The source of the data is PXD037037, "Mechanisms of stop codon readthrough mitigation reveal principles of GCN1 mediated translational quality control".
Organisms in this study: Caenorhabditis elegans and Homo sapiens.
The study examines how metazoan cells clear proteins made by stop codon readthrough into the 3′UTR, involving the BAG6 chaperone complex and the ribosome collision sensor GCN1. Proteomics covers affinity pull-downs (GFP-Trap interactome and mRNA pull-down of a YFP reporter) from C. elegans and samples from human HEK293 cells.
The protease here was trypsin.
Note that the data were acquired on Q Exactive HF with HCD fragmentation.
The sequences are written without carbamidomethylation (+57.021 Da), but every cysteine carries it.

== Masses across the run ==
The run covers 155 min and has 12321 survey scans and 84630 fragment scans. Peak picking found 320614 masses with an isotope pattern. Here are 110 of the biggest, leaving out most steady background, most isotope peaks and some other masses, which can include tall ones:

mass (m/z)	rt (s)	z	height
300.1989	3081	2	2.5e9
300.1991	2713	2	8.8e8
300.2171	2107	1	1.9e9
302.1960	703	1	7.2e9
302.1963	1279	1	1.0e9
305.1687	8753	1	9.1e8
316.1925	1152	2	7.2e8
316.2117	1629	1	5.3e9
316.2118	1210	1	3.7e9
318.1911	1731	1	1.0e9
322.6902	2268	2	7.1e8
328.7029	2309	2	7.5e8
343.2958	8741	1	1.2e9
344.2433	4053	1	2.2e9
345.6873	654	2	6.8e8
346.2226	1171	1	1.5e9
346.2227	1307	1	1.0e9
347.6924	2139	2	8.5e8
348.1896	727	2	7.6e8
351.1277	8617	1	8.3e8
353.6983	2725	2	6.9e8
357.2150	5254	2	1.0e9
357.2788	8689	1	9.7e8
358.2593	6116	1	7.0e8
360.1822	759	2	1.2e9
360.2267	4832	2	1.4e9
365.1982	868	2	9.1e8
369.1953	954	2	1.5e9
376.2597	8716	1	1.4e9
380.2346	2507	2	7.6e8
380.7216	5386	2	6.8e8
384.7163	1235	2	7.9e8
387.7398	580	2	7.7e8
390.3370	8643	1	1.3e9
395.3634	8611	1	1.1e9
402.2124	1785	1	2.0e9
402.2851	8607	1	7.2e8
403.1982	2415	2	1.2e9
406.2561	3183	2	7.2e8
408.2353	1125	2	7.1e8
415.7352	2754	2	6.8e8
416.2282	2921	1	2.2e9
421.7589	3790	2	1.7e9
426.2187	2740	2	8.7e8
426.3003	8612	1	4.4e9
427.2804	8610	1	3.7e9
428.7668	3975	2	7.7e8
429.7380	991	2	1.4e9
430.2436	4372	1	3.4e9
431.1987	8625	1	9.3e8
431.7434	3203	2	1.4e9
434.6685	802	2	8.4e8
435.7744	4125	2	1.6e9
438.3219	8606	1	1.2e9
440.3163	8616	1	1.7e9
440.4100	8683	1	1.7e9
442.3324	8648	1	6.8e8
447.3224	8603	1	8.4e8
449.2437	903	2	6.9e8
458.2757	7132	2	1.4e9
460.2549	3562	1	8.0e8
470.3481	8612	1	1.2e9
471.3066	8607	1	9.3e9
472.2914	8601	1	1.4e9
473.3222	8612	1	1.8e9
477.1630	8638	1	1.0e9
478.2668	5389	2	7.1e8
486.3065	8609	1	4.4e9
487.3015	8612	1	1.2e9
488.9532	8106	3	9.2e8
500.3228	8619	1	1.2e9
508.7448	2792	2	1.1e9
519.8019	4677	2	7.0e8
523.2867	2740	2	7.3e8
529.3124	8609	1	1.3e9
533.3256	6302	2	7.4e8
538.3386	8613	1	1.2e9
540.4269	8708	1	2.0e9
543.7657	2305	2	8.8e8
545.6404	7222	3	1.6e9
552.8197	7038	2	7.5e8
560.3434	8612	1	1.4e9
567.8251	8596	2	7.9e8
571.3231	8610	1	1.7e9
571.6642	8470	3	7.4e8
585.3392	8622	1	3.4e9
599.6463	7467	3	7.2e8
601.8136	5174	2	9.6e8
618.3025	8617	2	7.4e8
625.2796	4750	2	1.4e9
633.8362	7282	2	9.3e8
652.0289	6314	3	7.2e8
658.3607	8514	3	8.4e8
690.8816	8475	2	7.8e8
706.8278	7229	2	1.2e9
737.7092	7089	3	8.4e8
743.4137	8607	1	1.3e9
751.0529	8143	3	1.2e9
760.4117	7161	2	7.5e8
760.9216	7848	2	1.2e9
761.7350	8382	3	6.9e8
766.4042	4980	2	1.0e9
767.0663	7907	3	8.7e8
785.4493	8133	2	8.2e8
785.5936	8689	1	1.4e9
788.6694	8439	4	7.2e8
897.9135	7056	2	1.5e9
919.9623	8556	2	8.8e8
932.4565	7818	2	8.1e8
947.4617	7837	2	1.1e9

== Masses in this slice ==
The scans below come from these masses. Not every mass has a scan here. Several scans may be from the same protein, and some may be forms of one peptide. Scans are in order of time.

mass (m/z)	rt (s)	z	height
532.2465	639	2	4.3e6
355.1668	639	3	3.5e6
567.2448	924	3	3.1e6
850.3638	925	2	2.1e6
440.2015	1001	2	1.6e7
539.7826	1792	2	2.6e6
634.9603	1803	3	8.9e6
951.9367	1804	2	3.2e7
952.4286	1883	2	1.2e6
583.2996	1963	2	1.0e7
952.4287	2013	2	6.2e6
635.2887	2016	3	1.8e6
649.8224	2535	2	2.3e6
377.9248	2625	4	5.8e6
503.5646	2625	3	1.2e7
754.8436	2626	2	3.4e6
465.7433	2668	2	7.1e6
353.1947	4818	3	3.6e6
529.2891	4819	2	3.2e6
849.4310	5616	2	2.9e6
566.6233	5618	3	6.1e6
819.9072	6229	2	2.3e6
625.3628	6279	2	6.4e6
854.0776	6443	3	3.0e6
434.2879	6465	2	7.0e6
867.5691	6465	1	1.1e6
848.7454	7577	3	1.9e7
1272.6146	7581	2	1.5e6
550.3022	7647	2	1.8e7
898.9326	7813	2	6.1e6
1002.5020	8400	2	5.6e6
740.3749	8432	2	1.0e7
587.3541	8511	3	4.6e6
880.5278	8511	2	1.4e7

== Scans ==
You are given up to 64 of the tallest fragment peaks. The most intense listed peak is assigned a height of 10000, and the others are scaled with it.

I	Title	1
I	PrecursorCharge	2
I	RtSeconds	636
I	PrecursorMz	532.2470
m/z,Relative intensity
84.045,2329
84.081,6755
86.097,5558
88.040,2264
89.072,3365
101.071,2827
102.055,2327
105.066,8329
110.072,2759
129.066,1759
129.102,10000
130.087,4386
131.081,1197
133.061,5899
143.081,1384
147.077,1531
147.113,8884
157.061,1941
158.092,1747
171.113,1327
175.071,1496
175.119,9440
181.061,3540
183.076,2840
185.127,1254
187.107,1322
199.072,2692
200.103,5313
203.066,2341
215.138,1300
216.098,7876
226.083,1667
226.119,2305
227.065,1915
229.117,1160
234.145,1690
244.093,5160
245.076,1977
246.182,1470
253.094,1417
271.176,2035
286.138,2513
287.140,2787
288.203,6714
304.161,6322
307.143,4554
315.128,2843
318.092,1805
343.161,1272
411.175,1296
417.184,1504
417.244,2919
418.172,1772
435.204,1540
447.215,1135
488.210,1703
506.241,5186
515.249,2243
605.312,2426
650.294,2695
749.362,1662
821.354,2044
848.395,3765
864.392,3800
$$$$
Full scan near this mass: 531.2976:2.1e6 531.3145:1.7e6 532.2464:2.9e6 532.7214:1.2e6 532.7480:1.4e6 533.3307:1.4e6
Fragment matches:
84.045,immonium E-H2O
84.081,immonium K-NH3
101.071,immonium Q
102.055,immonium E
129.102,y1-H2O
130.087,y1-NH3
147.113,y1
199.072,b2-NH3
216.098,b2
307.143,y2
343.161,int. NEV
418.172,y3-NH3
435.204,y3
506.241,y4
605.312,y5
848.395,y7
Peptide: SQNEVAQCK
Probability: 99%
Protein: UPF0375 protein C08F11.12 (C08F11.12, Q9U3R0) (or a close relative)

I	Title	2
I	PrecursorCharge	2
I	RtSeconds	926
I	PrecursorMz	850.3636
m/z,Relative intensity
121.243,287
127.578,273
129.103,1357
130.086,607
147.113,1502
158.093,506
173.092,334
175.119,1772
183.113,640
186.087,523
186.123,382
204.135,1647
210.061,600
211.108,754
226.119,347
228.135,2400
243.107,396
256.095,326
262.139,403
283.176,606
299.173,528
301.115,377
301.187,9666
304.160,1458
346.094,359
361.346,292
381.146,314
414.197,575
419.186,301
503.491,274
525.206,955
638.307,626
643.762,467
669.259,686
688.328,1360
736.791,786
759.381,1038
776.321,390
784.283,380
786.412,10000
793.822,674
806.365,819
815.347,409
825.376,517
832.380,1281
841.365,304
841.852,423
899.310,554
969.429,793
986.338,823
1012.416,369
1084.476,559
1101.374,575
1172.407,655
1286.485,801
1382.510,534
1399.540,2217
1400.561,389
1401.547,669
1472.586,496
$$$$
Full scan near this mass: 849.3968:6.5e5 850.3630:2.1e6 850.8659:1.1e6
Fragment matches:
129.103,y1-H2O
130.086,y1-NH3
147.113,y1
158.093,int. NA-CO
186.087,int. NA
186.123,y2-H2O
204.135,y2
211.108,b2-NH3
228.135,b2
283.176,y3-H2O
299.173,b3
301.115,int. NAD
301.187,y3
414.197,b4
643.762,y13++
688.328,y7
736.791,y15++
793.822,y16++
825.376,y8
841.365,prec-H2O++
841.852,prec-NH3++
969.429,y10
1012.416,b10
1084.476,y11
1382.510,b14-NH3
1399.540,b14
1401.547,y14
1472.586,y15
Peptide: LNADSDDGSHGSQDPGK
Probability: 99%
Protein: RNA-binding protein Musashi homolog 1 (msi-1, G5EFS2)

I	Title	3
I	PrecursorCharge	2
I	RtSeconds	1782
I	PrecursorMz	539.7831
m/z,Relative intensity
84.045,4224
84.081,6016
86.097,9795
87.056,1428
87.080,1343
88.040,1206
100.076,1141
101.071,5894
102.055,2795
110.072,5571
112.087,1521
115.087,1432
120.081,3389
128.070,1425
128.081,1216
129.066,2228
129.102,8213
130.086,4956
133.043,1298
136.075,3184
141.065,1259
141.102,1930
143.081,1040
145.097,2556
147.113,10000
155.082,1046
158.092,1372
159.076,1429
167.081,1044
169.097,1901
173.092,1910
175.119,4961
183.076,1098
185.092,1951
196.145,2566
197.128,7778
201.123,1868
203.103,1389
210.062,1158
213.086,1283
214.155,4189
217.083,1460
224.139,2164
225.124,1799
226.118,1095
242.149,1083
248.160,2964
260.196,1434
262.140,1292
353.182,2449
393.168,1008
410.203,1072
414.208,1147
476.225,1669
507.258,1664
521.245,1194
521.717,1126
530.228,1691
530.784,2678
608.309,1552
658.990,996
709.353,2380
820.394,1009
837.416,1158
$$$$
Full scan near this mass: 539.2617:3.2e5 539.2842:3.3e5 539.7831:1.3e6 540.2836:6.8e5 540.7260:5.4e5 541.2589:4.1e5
Fragment matches:
84.045,immonium Q-NH3
84.081,immonium K-NH3
86.097,immonium L/I
101.071,a1
129.102,y1-H2O
130.086,y1-NH3
133.043,immonium C(cam)
147.113,y1
214.155,a2
224.139,b2-H2O
225.124,b2-NH3
242.149,b2
248.160,y2
353.182,b3-NH3
410.203,y7-H2O++
507.258,y4
530.784,prec-H2O++
608.309,y5
709.353,y6
820.394,y7-NH3
837.416,y7
Peptide: QLQTTCVTK
Probability: 99%
Protein: UPF0375 protein C08F11.12 (C08F11.12, Q9U3R0) (or a close relative)

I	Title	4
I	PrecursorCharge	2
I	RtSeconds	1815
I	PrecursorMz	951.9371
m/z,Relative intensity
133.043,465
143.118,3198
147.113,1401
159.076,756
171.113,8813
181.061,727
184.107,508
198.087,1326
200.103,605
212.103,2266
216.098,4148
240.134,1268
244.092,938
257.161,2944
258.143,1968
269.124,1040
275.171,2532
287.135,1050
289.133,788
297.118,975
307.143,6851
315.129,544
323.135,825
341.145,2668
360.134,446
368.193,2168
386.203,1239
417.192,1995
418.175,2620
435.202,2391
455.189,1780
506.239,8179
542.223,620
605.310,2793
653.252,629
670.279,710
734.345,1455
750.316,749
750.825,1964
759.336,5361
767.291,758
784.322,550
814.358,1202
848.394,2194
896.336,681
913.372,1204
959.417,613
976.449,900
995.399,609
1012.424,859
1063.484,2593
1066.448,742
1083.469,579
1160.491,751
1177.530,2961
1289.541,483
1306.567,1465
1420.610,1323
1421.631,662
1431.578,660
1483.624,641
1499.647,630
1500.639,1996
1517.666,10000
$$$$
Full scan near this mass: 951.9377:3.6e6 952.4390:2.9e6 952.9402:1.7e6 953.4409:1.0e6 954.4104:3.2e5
Relative to scan 1, this peptide measures about 839.38 Da heavier. Shared peaks include scan 1's y1, y2, y3, y4, y5 and y7.
Fragment matches:
133.043,immonium C(cam)
143.118,a2
147.113,y1
159.076,int. AS
171.113,b2
184.107,int. PN-CO
198.087,int. SQ-H2O
200.103,int. AQ
212.103,int. PN
216.098,int. SQ
240.134,b3-H2O
244.092,int. NE
258.143,b3
269.124,int. ASQ-H2O
287.135,int. ASQ
289.133,y2-H2O
307.143,y2
323.135,int. PNE-H2O
341.145,int. PNE
360.134,int. AQC
368.193,b4-H2O
386.203,b4
417.192,y3-H2O
418.175,y3-NH3
435.202,y3
455.189,int. PNEN
506.239,y4
542.223,int. PNENS
605.310,y5
670.279,int. PNENSQ
734.345,y6
750.825,y13-NH3++
759.336,y13++
814.358,y14-H2O++
848.394,y7
959.417,y8-NH3
976.449,y8
1063.484,y9
1160.491,y10-NH3
1177.530,y10
1289.541,y11-NH3
1306.567,y11
1420.610,y12
1499.647,y13-H2O
1500.639,y13-NH3
1517.666,y13
Peptide: VASQPNENSQNEVAQCK
Probability: 99%
Protein: UPF0375 protein C08F11.12 (C08F11.12, Q9U3R0) (or a close relative)

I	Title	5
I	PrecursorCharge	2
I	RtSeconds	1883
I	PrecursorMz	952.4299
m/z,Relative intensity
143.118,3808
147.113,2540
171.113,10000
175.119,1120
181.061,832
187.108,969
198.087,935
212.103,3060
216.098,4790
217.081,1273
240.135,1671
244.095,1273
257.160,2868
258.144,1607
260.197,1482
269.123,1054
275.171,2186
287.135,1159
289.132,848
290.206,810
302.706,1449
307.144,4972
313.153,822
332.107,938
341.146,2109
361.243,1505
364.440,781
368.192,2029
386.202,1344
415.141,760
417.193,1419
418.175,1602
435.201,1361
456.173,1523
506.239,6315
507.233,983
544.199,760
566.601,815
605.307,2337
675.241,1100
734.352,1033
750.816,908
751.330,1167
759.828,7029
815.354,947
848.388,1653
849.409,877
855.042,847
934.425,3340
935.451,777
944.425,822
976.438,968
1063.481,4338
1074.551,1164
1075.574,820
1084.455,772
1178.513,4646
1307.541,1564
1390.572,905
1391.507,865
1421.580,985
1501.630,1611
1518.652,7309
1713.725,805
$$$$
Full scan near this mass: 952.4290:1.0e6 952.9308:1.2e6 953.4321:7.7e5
Relative to scan 4, this peptide measures about 0.99 Da heavier. The peaks in common include scan 4's y2, y3, y4, y5, y6, y7, y8 and y9. Moved by the same mass, divided by the ion's charge: that scan's y10 to 1178.513, y11 to 1307.541, y12 to 1421.580, y13 to 1518.652, y13++ to 759.828.
Fragment matches:
143.118,a2
147.113,y1
171.113,b2
198.087,int. SQ-H2O
212.103,int. PN
216.098,int. SQ
240.135,b3-H2O
244.095,int. NE
258.144,b3
269.123,int. ASQ-H2O
287.135,int. ASQ
289.132,y2-H2O
307.144,y2
313.153,int. SQP
332.107,int. EN[Deamidated]S
341.146,int. PNE
368.192,b4-H2O
386.202,b4
417.193,y3-H2O
418.175,y3-NH3
435.201,y3
456.173,int. PNEN[Deamidated]
506.239,y4
605.307,y5
734.352,y6
750.816,y13-H2O++
759.828,y13++
815.354,y14-NH3++
848.388,y7
976.438,y8
1063.481,y9
1178.513,y10
1307.541,y11
1421.580,y12
1501.630,y13-NH3
1518.652,y13
Peptide: VASQPNEN[Deamidated]SQNEVAQCK
Probability: 99%
Protein: UPF0375 protein C08F11.12 (C08F11.12, Q9U3R0) (or a close relative)

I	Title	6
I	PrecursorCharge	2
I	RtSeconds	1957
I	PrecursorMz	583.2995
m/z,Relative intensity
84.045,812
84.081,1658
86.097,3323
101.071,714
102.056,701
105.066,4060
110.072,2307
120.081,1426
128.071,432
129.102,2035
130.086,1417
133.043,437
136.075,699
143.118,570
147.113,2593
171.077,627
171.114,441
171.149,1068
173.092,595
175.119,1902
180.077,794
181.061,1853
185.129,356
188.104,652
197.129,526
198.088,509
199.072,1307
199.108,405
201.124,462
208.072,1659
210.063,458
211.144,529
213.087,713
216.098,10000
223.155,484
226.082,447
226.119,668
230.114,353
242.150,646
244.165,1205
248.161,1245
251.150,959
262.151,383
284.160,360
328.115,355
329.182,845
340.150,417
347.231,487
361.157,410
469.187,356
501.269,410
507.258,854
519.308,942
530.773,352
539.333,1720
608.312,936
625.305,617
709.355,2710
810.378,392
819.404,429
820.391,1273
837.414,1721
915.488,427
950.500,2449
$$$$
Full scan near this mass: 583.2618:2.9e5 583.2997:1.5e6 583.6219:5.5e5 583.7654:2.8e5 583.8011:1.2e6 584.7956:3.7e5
Compared with scan 3, this peptide measures about 87.03 Da heavier. Recurring here: scan 3's y1, y2, y4, y5, y6 and y7. Shifted by that mass: that scan's b2 to 329.182 (b3 here).
Fragment matches:
84.045,immonium Q-NH3
84.081,immonium K-NH3
86.097,immonium L/I
101.071,immonium Q
129.102,y1-H2O
130.086,y1-NH3
133.043,immonium C(cam)
147.113,y1
188.104,a2
198.088,b2-H2O
199.072,b2-NH3
201.124,int. VT
216.098,b2
230.114,int. QT
242.150,int. QL
248.161,y2
329.182,b3
347.231,y3
361.157,int. TCV
507.258,y4
530.773,y9-H2O++
608.312,y5
709.355,y6
819.404,y7-H2O
820.391,y7-NH3
837.414,y7
950.500,y8
Peptide: SQLQTTCVTK
Probability: 99%
Protein: UPF0375 protein C08F11.12 (C08F11.12, Q9U3R0) (or a close relative)

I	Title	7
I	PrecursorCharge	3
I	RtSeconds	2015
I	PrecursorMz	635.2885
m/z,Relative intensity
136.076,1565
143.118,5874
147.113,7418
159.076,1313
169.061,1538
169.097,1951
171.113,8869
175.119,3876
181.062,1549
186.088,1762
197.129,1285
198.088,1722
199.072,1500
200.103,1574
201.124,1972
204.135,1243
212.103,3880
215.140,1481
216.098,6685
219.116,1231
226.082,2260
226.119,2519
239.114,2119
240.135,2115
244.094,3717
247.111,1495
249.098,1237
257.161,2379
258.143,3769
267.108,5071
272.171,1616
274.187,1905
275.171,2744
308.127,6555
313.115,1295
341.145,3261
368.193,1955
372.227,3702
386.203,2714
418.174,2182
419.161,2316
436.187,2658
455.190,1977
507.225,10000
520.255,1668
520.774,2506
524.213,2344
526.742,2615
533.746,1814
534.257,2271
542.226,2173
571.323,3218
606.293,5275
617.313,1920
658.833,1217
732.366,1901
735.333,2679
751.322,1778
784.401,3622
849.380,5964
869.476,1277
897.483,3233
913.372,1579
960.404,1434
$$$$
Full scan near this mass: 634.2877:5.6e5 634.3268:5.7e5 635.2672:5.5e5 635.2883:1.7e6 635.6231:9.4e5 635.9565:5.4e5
The same neutral mass as scan 5, in a different charge state, but 2 min later. A modification may sit on another residue here, which would move the fragments between the two sites. The peaks in common include scan 5's b2, b3, b4 and y1.
Fragment matches:
143.118,a2
147.113,y1
171.113,b2
240.135,b3-H2O
258.143,b3
341.145,int. PNE
368.193,b4-H2O
386.203,b4
418.174,y3-H2O
419.161,y3-NH3
436.187,y3
455.190,int. PNEN
507.225,y4
606.293,y5
735.333,y6
751.322,y13-NH3++
849.380,y7
960.404,y8-NH3
Peptide: VASQPNENSQNEVAQ[Deamidated]CK
Probability: 98%
Protein: UPF0375 protein C08F11.12 (C08F11.12, Q9U3R0) (or a close relative)

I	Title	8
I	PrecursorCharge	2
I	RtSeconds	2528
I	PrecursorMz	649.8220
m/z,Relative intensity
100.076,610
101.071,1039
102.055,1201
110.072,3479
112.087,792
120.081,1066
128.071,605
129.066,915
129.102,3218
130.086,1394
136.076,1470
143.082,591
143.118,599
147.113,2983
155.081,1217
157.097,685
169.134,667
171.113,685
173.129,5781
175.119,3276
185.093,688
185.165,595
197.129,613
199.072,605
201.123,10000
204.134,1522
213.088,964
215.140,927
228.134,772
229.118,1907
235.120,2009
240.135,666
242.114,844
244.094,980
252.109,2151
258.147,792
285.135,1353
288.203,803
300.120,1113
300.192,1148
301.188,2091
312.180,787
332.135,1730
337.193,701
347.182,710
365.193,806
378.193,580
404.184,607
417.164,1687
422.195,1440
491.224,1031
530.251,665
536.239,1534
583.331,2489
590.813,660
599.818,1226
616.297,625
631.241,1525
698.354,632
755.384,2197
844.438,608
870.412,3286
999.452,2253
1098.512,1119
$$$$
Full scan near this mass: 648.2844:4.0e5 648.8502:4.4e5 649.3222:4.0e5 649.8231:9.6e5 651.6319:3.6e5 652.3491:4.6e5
Fragment matches:
102.055,immonium E
110.072,immonium H
112.087,immonium R-NH3
129.102,y1-H2O
130.086,y1-NH3
147.113,y1
173.129,a2
201.123,b2
300.192,b3
378.193,y6++
491.224,y8-H2O++
755.384,y6
870.412,y7
999.452,y8
1098.512,y9
Peptide: LSVEDEN[Deamidated]HRAK
Probability: 45%
Other candidates: LSVEDENHR[Deamidated]AK [40%]; anything else [15%]
Protein: RNA-directed DNA polymerase (Q17329)

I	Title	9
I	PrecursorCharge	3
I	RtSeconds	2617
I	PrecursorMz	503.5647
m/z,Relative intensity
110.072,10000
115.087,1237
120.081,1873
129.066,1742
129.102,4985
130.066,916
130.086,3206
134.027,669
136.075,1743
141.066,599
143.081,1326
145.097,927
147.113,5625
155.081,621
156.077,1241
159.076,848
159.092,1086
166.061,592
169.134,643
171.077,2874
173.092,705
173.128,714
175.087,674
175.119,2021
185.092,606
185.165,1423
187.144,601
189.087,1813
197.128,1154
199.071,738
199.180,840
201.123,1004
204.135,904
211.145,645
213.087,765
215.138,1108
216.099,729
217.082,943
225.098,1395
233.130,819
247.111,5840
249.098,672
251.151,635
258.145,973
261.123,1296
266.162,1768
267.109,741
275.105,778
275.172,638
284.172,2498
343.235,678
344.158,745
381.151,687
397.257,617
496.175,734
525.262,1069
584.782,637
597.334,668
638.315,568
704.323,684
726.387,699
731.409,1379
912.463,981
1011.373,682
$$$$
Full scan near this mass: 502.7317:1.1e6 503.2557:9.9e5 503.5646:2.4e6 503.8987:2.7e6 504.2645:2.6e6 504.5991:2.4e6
Fragment matches:
110.072,immonium H
129.102,y1-H2O
130.086,y1-NH3
147.113,y1
159.092,immonium W
189.087,a2
199.071,b2-H2O
217.082,b2
266.162,y2-H2O
284.172,y2
381.151,int. NEH
397.257,y3
525.262,y8++
597.334,y5
704.323,y11++
726.387,y6
912.463,y7
Peptide: TDNEHWEAEIHK
Probability: 99%
Protein: L-lactate dehydrogenase (ldh-1, Q27888)

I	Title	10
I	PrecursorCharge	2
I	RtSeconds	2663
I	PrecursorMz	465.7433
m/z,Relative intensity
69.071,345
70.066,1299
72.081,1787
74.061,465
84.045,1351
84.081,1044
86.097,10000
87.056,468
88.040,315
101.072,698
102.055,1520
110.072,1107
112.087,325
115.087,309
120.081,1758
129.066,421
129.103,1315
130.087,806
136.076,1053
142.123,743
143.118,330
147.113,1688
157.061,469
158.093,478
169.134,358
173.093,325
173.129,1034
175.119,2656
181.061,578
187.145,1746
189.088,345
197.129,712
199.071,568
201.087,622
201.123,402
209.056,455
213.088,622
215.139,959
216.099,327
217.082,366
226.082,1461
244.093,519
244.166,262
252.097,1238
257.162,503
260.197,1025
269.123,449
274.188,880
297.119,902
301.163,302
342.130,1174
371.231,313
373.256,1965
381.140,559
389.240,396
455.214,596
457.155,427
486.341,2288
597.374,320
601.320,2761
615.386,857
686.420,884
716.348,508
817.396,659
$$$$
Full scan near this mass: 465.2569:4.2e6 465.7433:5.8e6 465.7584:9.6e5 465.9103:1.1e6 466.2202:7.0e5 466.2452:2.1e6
Fragment matches:
70.066,immonium P
74.061,immonium T
84.045,immonium E-H2O
84.081,immonium K-NH3
86.097,immonium L/I
88.040,immonium D
102.055,immonium E
129.103,y1-H2O
130.087,y1-NH3
147.113,y1
187.145,a2
197.129,b2-H2O
215.139,b2
260.197,y2
301.163,y5++
342.130,int. PDE
371.231,y3-H2O
389.240,y3
455.214,int. PDEL
457.155,int. DPDE
601.320,y5
716.348,y6
817.396,y7
Peptide: ITDPDELK
Probability: 99%
Protein: Pre-mRNA-splicing factor Syf1/CRNKL1-like C-terminal HAT-repeats domain-containing protein (syf-3, A9D4S6)
Apparently also in the isolation window: ENAEIVVR, 2+, precursor 465.26. Ions: y1 175.119, b2 244.093, y2 274.188, y3 373.256, y4 486.341, y5 615.386, y6 686.420

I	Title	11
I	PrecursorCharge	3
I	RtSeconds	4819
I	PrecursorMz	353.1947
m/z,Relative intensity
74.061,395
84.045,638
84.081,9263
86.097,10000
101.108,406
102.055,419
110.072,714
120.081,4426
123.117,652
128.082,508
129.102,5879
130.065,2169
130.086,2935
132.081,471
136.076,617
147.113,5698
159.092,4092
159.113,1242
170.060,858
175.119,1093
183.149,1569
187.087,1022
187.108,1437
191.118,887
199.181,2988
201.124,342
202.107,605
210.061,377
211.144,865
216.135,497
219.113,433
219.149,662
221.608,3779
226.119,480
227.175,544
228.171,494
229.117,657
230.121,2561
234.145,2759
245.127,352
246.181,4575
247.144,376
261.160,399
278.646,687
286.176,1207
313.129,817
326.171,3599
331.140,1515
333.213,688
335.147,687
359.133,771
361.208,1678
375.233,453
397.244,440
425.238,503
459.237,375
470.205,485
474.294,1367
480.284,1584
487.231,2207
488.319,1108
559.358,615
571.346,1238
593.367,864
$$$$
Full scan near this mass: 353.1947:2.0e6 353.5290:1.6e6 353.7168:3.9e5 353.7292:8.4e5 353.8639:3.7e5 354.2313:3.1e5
Fragment matches:
74.061,y1++
84.081,immonium K-NH3
86.097,immonium L/I
101.108,a1
129.102,y1-H2O
130.086,y1-NH3
147.113,y1
159.092,immonium W
216.135,a2
226.119,b2-H2O
228.171,y2-H2O
246.181,y2
286.176,y5++
326.171,int. PLD
359.133,int. N[Deamidated]GW
361.208,y3
425.238,int. PLDV
459.237,a4
470.205,b4-NH3
474.294,y4
487.231,b4
571.346,y5
Peptide: KN[Deamidated]GWPLDVK
Probability: 95%
Protein: Probable aconitate hydratase, mitochondrial (aco-2, P34455)

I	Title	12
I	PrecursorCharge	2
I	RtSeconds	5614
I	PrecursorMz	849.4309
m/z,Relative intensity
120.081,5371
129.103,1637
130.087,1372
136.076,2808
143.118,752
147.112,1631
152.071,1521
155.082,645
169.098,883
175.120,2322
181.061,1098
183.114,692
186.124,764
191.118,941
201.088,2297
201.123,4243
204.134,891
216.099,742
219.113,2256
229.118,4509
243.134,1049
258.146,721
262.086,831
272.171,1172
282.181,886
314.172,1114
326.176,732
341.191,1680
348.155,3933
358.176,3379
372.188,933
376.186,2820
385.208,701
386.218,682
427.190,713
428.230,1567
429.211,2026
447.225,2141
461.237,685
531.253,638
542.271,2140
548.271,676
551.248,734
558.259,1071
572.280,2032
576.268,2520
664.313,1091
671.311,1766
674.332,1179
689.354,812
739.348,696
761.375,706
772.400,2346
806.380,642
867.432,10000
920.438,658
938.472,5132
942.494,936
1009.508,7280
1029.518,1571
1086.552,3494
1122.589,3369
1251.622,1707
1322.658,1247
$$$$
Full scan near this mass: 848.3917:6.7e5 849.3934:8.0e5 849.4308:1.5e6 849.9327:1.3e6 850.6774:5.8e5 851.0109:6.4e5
Fragment matches:
120.081,immonium F
129.103,y1-H2O
130.087,y1-NH3
147.112,y1
169.098,int. AP
186.124,y2-H2O
191.118,int. FA-CO
201.088,int. AE
201.123,a2
204.134,y2
219.113,int. FA
229.118,b2
243.134,int. EI
314.172,int. AEI
341.191,y3
348.155,int. FAE
358.176,b3-H2O
376.186,b3
385.208,int. AEIA
428.230,y4
429.211,b4-H2O
447.225,b4
461.237,int. FAEI
542.271,y5
548.271,a5
558.259,b5-H2O
576.268,b5
671.311,y6
689.354,b6
739.348,b14-NH3++
867.432,y8
938.472,y9
1009.508,y10
1122.589,y11
1251.622,y12
1322.658,y13
Peptide: EVFAEIAAPVENSHGK
Probability: 99%
Protein: L-lactate dehydrogenase (ldh-1, Q27888)

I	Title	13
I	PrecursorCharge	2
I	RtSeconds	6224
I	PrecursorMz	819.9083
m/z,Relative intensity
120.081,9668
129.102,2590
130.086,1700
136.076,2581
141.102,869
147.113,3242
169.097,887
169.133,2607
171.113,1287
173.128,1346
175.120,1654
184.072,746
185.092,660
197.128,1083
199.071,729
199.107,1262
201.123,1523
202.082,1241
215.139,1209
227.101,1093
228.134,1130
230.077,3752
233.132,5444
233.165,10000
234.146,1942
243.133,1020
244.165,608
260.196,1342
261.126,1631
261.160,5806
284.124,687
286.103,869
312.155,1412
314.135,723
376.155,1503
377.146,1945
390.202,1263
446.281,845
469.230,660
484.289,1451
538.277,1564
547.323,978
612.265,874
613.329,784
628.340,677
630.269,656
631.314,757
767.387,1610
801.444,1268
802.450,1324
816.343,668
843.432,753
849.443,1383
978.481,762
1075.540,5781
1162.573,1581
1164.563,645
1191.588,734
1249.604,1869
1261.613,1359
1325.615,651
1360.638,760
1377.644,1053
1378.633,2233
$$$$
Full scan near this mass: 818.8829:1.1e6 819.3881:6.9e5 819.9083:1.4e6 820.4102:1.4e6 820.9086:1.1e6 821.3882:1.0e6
Fragment matches:
120.081,immonium F
129.102,y1-H2O
130.086,y1-NH3
147.113,y1
185.092,int. SP
199.107,int. PE-CO
215.139,int. LE-CO
227.101,int. PE
233.165,a2
243.133,int. LE
260.196,y2
261.160,b2
314.135,int. SPE
390.202,b3
538.277,y9++
547.323,y4
630.269,int. PESSQT
849.443,y7
978.481,y8
1075.540,y9
1162.573,y10
1249.604,y11
1360.638,y12-H2O
1378.633,y12
Peptide: FLESSPESSQTWIK
Probability: 99%
Protein: Pre-mRNA-splicing factor Syf1/CRNKL1-like C-terminal HAT-repeats domain-containing protein (syf-3, A9D4S6)

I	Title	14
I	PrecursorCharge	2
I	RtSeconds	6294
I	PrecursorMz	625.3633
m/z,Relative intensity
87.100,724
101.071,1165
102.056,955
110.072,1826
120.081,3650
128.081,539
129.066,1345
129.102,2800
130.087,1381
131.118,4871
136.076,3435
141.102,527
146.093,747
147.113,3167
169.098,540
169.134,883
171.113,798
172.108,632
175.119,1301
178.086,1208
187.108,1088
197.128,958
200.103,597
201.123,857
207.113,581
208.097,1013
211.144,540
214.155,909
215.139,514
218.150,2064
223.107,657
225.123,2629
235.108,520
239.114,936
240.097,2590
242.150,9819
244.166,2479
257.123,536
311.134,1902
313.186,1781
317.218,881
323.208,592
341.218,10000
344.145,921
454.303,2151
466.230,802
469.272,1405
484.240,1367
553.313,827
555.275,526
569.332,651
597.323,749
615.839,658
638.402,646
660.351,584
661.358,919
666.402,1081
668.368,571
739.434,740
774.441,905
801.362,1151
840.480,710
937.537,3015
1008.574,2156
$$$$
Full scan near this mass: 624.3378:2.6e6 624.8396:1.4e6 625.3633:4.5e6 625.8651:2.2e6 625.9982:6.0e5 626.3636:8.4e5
Fragment matches:
101.071,immonium Q
129.102,y1-H2O
130.087,y1-NH3
141.102,int. AP-CO
147.113,y1
169.098,int. AP
171.113,int. GL
172.108,int. QA-CO
200.103,int. QA
211.144,int. LP
214.155,a2
225.123,b2-NH3
242.150,b2
244.166,y2
313.186,b3
323.208,y3-H2O
341.218,y3
454.303,y4
469.272,y9++
484.240,int. PTGLD
569.332,y5
597.323,int. PTGLDL
739.434,y7
840.480,y8
937.537,y9
1008.574,y10
Peptide: LQAPTGLDLPPK
Probability: 99%
Protein: Probable aconitate hydratase, mitochondrial (aco-2, P34455)

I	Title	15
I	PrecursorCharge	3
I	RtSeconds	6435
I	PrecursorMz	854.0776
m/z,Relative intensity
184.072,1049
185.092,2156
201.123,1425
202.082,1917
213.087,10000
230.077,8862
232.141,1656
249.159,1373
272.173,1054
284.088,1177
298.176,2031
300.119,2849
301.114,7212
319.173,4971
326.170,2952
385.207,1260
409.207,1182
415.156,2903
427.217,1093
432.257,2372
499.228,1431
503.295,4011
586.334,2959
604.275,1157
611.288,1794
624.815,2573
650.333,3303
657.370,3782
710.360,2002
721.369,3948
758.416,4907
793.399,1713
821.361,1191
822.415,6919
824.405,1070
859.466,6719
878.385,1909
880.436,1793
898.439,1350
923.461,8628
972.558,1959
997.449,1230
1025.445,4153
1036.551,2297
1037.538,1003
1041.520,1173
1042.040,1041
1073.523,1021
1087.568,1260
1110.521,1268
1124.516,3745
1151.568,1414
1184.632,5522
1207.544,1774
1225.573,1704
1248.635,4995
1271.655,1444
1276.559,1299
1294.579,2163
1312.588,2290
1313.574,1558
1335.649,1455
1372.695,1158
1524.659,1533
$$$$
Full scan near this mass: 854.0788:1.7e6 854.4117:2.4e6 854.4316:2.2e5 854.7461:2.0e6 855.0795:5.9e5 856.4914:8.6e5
Fragment matches:
185.092,int. SP
201.123,int. VT
202.082,a2
213.087,int. PD
230.077,b2
232.141,y2
284.088,b3-NH3
300.119,int. SPD
301.114,b3
319.173,y3
326.170,int. PDI
385.207,int. VTSP
415.156,b4
427.217,int. PDIT
432.257,y4
503.295,y5
586.334,y6-CH4SO
604.275,b12-H2O++
624.815,y12++
650.333,y6
657.370,y7-CH4SO
721.369,y7
758.416,y8-CH4SO
821.361,b8
822.415,y8
859.466,y9-CH4SO
878.385,b9
923.461,y9
997.449,a10
1025.445,b10
1036.551,y10
1073.523,y21++
1124.516,b11
1151.568,y11
1184.632,y12-CH4SO
1207.544,b12-H2O
1225.573,b12
1248.635,y12
1271.655,y13-CH4SO
1294.579,b13-H2O
1312.588,b13
1335.649,y13
1524.659,b15
Peptide: NDANPATHGFVTSPDITTAM[Oxidation]AISGR
Probability: 99%
Protein: Probable aconitate hydratase, mitochondrial (aco-2, P34455)

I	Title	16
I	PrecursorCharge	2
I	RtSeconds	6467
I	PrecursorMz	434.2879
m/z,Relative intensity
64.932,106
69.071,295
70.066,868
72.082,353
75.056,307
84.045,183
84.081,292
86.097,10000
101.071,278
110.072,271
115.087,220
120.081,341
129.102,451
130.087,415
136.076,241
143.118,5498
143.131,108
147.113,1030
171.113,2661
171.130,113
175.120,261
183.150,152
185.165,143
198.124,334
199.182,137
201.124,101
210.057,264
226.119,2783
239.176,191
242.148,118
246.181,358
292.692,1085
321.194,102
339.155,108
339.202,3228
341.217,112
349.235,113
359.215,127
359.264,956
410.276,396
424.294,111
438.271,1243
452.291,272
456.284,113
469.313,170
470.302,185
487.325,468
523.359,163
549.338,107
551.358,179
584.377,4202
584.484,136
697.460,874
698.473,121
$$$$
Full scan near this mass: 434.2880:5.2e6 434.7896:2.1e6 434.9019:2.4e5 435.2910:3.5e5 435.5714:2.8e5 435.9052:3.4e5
Fragment matches:
70.066,immonium P
72.082,immonium V
84.045,immonium Q-NH3
84.081,immonium K-NH3
86.097,immonium L/I
101.071,immonium Q
129.102,y1-H2O
130.087,y1-NH3
143.118,a2
147.113,y1
171.113,b2
198.124,int. PQ-CO
226.119,int. PQ
242.148,int. QL
246.181,y2
292.692,y5++
339.202,int. IPQ
341.217,int. QLV
349.235,y6++
359.264,y3
438.271,int. PQLV
469.313,y4-H2O
470.302,y4-NH3
487.325,y4
584.377,y5
697.460,y6
Peptide: GIIPQLVK
Probability: 90%
Protein: L-lactate dehydrogenase (ldh-1, Q27888)

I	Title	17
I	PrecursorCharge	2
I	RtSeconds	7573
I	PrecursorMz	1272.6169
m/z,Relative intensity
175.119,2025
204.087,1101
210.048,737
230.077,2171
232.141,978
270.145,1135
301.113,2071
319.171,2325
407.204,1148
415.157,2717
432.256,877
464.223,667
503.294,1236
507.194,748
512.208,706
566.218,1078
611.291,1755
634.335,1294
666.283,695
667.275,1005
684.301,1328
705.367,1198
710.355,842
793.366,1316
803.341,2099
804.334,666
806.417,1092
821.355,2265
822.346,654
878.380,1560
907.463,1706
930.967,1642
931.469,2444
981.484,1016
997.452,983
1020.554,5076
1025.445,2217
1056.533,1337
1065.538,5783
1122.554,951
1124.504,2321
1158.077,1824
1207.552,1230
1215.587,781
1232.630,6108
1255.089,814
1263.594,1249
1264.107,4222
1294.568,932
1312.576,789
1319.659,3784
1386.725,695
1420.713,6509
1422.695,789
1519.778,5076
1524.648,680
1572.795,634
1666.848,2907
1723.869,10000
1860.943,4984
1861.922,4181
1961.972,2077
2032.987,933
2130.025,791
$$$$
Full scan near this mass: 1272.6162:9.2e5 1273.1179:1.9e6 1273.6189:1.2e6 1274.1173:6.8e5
Relative to scan 15, the neutral mass is about 15.99 Da lighter. Shared peaks include that scan's b9, b10, b11, b13, y2, y3, y4 and y5. Shifted by that mass: that scan's y6 to 634.335, y7 to 705.367, y8 to 806.417, y9 to 907.463, y10 to 1020.554.
Fragment matches:
175.119,y1
230.077,b2
232.141,y2
270.145,int. PAT
301.113,b3
319.171,y3
407.204,int. PATH
415.157,b4
432.256,y4
464.223,int. PATHG
503.294,y5
512.208,b5
566.218,b6-NH3
611.291,int. PATHGF
634.335,y6
666.283,b7-H2O
667.275,b7-NH3
684.301,b7
705.367,y7
803.341,b8-H2O
804.334,b8-NH3
806.417,y8
821.355,b8
878.380,b9
907.463,y9
930.967,y18++
931.469,y18++ iso1
981.484,y19++
997.452,a10
1020.554,y10
1025.445,b10
1056.533,y21-H2O++
1065.538,y21++
1122.554,y22++
1124.504,b11
1158.077,y23++
1207.552,b12-H2O
1215.587,y24++
1232.630,y12
1263.594,prec-H2O++
1264.107,prec-NH3++
1294.568,b13-H2O
1312.576,b13
1319.659,y13
1420.713,y14
1519.778,y15
1666.848,y16
1723.869,y17
1860.943,y18
1961.972,y19
2032.987,y20
Peptide: NDANPATHGFVTSPDITTAMAISGR
Probability: 99%
Protein: Probable aconitate hydratase, mitochondrial (aco-2, P34455)

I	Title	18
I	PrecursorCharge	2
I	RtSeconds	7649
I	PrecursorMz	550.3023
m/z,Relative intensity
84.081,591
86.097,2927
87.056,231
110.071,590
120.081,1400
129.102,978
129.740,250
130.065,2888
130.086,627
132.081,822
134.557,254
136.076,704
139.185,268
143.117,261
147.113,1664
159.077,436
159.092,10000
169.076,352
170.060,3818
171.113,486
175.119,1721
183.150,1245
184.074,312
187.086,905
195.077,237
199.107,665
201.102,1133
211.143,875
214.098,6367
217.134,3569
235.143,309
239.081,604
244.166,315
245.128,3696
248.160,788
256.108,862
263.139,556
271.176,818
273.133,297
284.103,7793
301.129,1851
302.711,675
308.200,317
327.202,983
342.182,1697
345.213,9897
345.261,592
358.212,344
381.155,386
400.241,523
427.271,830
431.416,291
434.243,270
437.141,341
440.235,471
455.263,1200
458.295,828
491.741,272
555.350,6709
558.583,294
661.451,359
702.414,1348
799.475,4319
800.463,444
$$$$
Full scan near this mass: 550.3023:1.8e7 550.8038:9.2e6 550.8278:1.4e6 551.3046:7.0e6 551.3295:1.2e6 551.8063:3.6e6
Fragment matches:
84.081,immonium K-NH3
86.097,immonium L/I
87.056,immonium N
120.081,immonium F
129.102,y1-H2O
130.086,y1-NH3
147.113,y1
159.092,immonium W
171.113,int. PT-CO
183.150,int. PL-CO
199.107,int. PT
211.143,int. PL
217.134,int. PF-CO
245.128,int. PF
248.160,y2
273.133,a2
284.103,b2-NH3
301.129,b2
327.202,y3-H2O
342.182,int. PFP
345.213,y3
358.212,int. FPL
381.155,b3-NH3
400.241,y7++
455.263,int. PFPL
458.295,y4
555.350,y5
702.414,y6
799.475,y7
Peptide: WNPFPLPTK
Probability: 99%
Protein: Homogentisate 1,2-dioxygenase (hgo-1, Q9Y041)

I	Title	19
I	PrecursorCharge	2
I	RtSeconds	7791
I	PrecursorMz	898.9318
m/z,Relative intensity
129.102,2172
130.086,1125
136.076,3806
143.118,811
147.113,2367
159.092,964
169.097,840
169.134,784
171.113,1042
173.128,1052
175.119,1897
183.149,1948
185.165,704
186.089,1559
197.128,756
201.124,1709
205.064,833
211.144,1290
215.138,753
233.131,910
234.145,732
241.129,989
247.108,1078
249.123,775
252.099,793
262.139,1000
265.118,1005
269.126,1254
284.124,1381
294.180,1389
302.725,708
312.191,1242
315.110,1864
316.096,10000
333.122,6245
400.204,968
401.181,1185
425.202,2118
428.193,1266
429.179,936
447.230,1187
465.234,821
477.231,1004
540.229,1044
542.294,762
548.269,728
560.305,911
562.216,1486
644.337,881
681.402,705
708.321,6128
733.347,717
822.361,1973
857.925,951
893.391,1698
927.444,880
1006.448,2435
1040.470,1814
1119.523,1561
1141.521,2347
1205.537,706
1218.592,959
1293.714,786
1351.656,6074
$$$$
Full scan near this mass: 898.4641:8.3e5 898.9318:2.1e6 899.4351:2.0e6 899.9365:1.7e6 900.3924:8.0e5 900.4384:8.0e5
Fragment matches:
129.102,y1-H2O
130.086,y1-NH3
136.076,immonium Y
147.113,y1
169.097,int. PA
183.149,int. LP-CO
186.089,b2
197.128,int. LT-H2O
205.064,int. GM[Oxidation]
211.144,int. LP
215.138,int. LT
249.123,int. TF
262.139,y2
269.126,b3-CH4SO
284.124,int. PAD
294.180,int. PLT-H2O
312.191,int. PLT
315.110,b3-H2O
316.096,b3-NH3
333.122,b3
425.202,y3
428.193,b4-H2O
429.179,b4-NH3
540.229,y4
562.216,int. PADYD
644.337,int. PLTFAN
708.321,y6
822.361,y7
893.391,y8
1040.470,y9
1141.521,y10
1351.656,y12
Peptide: QGM[Oxidation]LPLTFANPADYDK
Probability: 99%
Protein: Probable aconitate hydratase, mitochondrial (aco-2, P34455)

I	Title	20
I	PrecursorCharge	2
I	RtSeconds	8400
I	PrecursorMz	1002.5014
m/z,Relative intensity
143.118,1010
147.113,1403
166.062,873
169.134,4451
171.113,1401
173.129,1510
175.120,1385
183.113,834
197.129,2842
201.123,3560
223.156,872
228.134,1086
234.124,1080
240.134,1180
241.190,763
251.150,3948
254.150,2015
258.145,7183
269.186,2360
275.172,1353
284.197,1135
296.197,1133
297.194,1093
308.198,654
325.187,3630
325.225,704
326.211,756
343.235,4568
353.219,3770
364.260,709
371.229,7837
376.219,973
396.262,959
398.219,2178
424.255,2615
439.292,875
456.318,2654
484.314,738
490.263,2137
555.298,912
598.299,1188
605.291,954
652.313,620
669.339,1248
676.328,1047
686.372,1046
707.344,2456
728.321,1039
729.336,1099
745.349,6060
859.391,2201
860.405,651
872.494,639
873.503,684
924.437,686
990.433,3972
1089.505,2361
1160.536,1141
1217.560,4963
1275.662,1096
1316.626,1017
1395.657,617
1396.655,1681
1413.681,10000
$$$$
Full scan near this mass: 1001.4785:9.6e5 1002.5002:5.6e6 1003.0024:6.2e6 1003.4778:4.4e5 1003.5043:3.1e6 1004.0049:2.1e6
Fragment matches:
147.113,y1
173.129,a2
183.113,b2-H2O
201.123,b2
228.134,int. VGA
254.150,int. PVG
258.145,y3-NH3
275.172,y3
284.197,int. LGL
296.197,b3-H2O
325.187,int. PVGA
343.235,a4
353.219,b4-H2O
371.229,b4
376.219,y4
424.255,int. PVGAV
456.318,a5
484.314,b5
490.263,y5
605.291,y6
676.328,y7
Peptide: ISLGLPVGAVM[Oxidation]NCADNTGAK
Probability: 90%
Protein: Large ribosomal subunit protein uL14 (rpl-23, P48158)

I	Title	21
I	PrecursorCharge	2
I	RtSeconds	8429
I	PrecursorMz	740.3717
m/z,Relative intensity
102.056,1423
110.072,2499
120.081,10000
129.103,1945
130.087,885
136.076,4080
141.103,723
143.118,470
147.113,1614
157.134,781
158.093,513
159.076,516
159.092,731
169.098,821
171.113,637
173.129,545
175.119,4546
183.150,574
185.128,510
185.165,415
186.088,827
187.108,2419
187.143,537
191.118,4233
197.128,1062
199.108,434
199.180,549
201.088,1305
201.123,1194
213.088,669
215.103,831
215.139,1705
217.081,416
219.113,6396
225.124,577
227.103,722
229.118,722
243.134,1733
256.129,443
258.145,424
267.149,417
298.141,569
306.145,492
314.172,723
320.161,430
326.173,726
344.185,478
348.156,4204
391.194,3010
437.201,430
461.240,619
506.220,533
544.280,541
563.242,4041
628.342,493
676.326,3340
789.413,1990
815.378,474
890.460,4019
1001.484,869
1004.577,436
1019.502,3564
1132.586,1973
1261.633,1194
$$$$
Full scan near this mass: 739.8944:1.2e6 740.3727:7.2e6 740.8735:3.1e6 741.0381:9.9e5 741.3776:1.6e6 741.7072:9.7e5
Fragment matches:
102.056,immonium E
120.081,immonium F
143.118,int. LG-CO
158.093,y1-NH3
171.113,int. LG
175.119,y1
187.143,int. TL-CO
191.118,a2
197.128,int. TL-H2O
201.088,int. AE
215.139,int. TL
217.081,int. DT
219.113,b2
225.124,int. EL-H2O
243.134,int. EL
314.172,int. AEL
320.161,a3
326.173,int. LET-H2O
344.185,int. LET
348.156,b3
391.194,y3
461.240,b4
506.220,y4
563.242,y5
676.326,y6
789.413,y7
890.460,y8
1001.484,y9-H2O
1019.502,y9
1132.586,y10
1261.633,y11
Peptide: FAELETLLGDTDR
Probability: 99%
Protein: Pre-mRNA-splicing factor Syf1/CRNKL1-like C-terminal HAT-repeats domain-containing protein (syf-3, A9D4S6)

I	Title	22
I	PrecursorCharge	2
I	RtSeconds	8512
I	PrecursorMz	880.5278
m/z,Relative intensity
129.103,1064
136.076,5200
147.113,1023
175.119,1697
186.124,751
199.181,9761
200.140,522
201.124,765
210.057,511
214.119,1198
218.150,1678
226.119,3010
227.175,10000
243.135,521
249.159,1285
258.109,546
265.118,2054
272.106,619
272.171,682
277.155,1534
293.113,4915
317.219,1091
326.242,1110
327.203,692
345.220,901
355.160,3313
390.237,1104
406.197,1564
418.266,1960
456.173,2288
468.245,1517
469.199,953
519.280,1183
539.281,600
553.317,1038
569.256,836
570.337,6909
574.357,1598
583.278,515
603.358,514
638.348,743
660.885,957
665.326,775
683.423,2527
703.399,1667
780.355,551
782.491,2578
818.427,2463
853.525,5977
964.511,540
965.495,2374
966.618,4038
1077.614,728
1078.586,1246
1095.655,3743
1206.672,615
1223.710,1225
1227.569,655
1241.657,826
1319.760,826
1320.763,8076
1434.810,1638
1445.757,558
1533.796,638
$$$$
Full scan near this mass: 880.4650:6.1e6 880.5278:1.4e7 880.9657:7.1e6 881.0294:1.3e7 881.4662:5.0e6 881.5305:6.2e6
Fragment matches:
175.119,y1
186.124,int. VN-CO
199.181,a2
214.119,int. VN
226.119,int. PQ
227.175,b2
243.135,int. EI
258.109,int. QE
326.242,b3
327.203,int. LVN
345.220,y3
355.160,int. PQE
468.245,int. PQEI
539.281,int. PQEIA
553.317,y5-NH3
570.337,y5
603.358,y11-H2O++
638.348,int. PQEIAV
660.885,y12++
683.423,y6
782.491,y7
853.525,y8
966.618,y9
1077.614,b10
1095.655,y10
1206.672,y11-NH3
1223.710,y11
1320.763,y12
1434.810,y13
Peptide: LLVNPQEIAVIPQGIR
Probability: 99%
Protein: Homogentisate 1,2-dioxygenase (hgo-1, Q9Y041)
Apparently also in the isolation window: LIYEYLFNEGVTVAK, 2+, precursor 879.97. Ions: y1 147.113, y2 218.150, y3 317.219, b3 390.237, y4 418.266, b4 519.280, y6 574.357, y7 703.399, y9 964.511

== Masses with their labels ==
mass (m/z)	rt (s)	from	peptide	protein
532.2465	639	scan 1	SQNEVAQCK	C08F11.12 (or a close relative)
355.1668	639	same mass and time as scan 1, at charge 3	SQNEVAQCK	C08F11.12 (or a close relative)
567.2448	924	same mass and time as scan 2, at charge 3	LNADSDDGSHGSQDPGK	msi-1
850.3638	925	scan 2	LNADSDDGSHGSQDPGK	msi-1
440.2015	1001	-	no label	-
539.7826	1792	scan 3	QLQTTCVTK	C08F11.12 (or a close relative)
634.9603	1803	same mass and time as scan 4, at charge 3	VASQPNENSQNEVAQCK	C08F11.12 (or a close relative)
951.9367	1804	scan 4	VASQPNENSQNEVAQCK	C08F11.12 (or a close relative)
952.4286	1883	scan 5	VASQPNEN[Deamidated]SQNEVAQCK	C08F11.12 (or a close relative)
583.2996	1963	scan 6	SQLQTTCVTK	C08F11.12 (or a close relative)
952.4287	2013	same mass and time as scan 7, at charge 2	VASQPNENSQNEVAQ[Deamidated]CK	C08F11.12 (or a close relative)
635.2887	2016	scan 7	VASQPNENSQNEVAQ[Deamidated]CK	C08F11.12 (or a close relative)
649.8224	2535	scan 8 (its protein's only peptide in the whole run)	LSVEDEN[Deamidated]HRAK (site uncertain)	RNA-directed DNA polymerase (Q17329) (rests on one peptide)
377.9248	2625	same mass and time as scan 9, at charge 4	TDNEHWEAEIHK	ldh-1
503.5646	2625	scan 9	TDNEHWEAEIHK	ldh-1
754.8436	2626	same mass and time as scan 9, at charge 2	TDNEHWEAEIHK	ldh-1
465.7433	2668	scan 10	ITDPDELK	syf-3
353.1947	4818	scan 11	KN[Deamidated]GWPLDVK	aco-2
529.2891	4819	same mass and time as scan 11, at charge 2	KN[Deamidated]GWPLDVK	aco-2
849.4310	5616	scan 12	EVFAEIAAPVENSHGK	ldh-1
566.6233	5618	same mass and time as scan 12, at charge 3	EVFAEIAAPVENSHGK	ldh-1
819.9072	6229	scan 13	FLESSPESSQTWIK	syf-3
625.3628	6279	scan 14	LQAPTGLDLPPK	aco-2
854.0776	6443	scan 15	NDANPATHGFVTSPDITTAM[Oxidation]AISGR	aco-2
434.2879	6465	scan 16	GIIPQLVK	ldh-1
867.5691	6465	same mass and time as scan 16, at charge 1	GIIPQLVK	ldh-1
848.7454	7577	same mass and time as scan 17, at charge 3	NDANPATHGFVTSPDITTAMAISGR	aco-2
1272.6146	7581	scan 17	NDANPATHGFVTSPDITTAMAISGR	aco-2
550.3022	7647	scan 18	WNPFPLPTK	hgo-1
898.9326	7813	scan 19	QGM[Oxidation]LPLTFANPADYDK	aco-2
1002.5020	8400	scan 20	ISLGLPVGAVM[Oxidation]NCADNTGAK	rpl-23
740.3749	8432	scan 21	FAELETLLGDTDR	syf-3
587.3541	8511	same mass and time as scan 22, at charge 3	LLVNPQEIAVIPQGIR	hgo-1
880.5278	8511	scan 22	LLVNPQEIAVIPQGIR	hgo-1

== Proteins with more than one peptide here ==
- Scans 1, 3, 4, 5, 6 and 7: 4 peptides of UPF0375 protein C08F11.12 (C08F11.12, Q9U3R0). These scans cover residues 23-32 and 72-88 of its 117 residues. Each could also come from a close relative.
- Scans 9, 12 and 16: 3 peptides of L-lactate dehydrogenase (ldh-1, Q27888). These scans cover residues 7-22, 119-126 and 222-233 of its 333 residues.
- Scans 10, 13 and 21: 3 peptides of Pre-mRNA-splicing factor Syf1/CRNKL1-like C-terminal HAT-repeats domain-containing protein (syf-3, A9D4S6). These scans cover residues 58-65 and 481-507 of its 747 residues.
- Scans 11, 14, 15, 17 and 19: 4 peptides of Probable aconitate hydratase, mitochondrial (aco-2, P34455). These scans cover residues 367-375, 477-501, 521-532 and 696-711 of its 777 residues.
- Scans 18 and 22: 2 peptides of Homogentisate 1,2-dioxygenase (hgo-1, Q9Y041). These scans cover residues 102-110 and 175-190 of its 437 residues.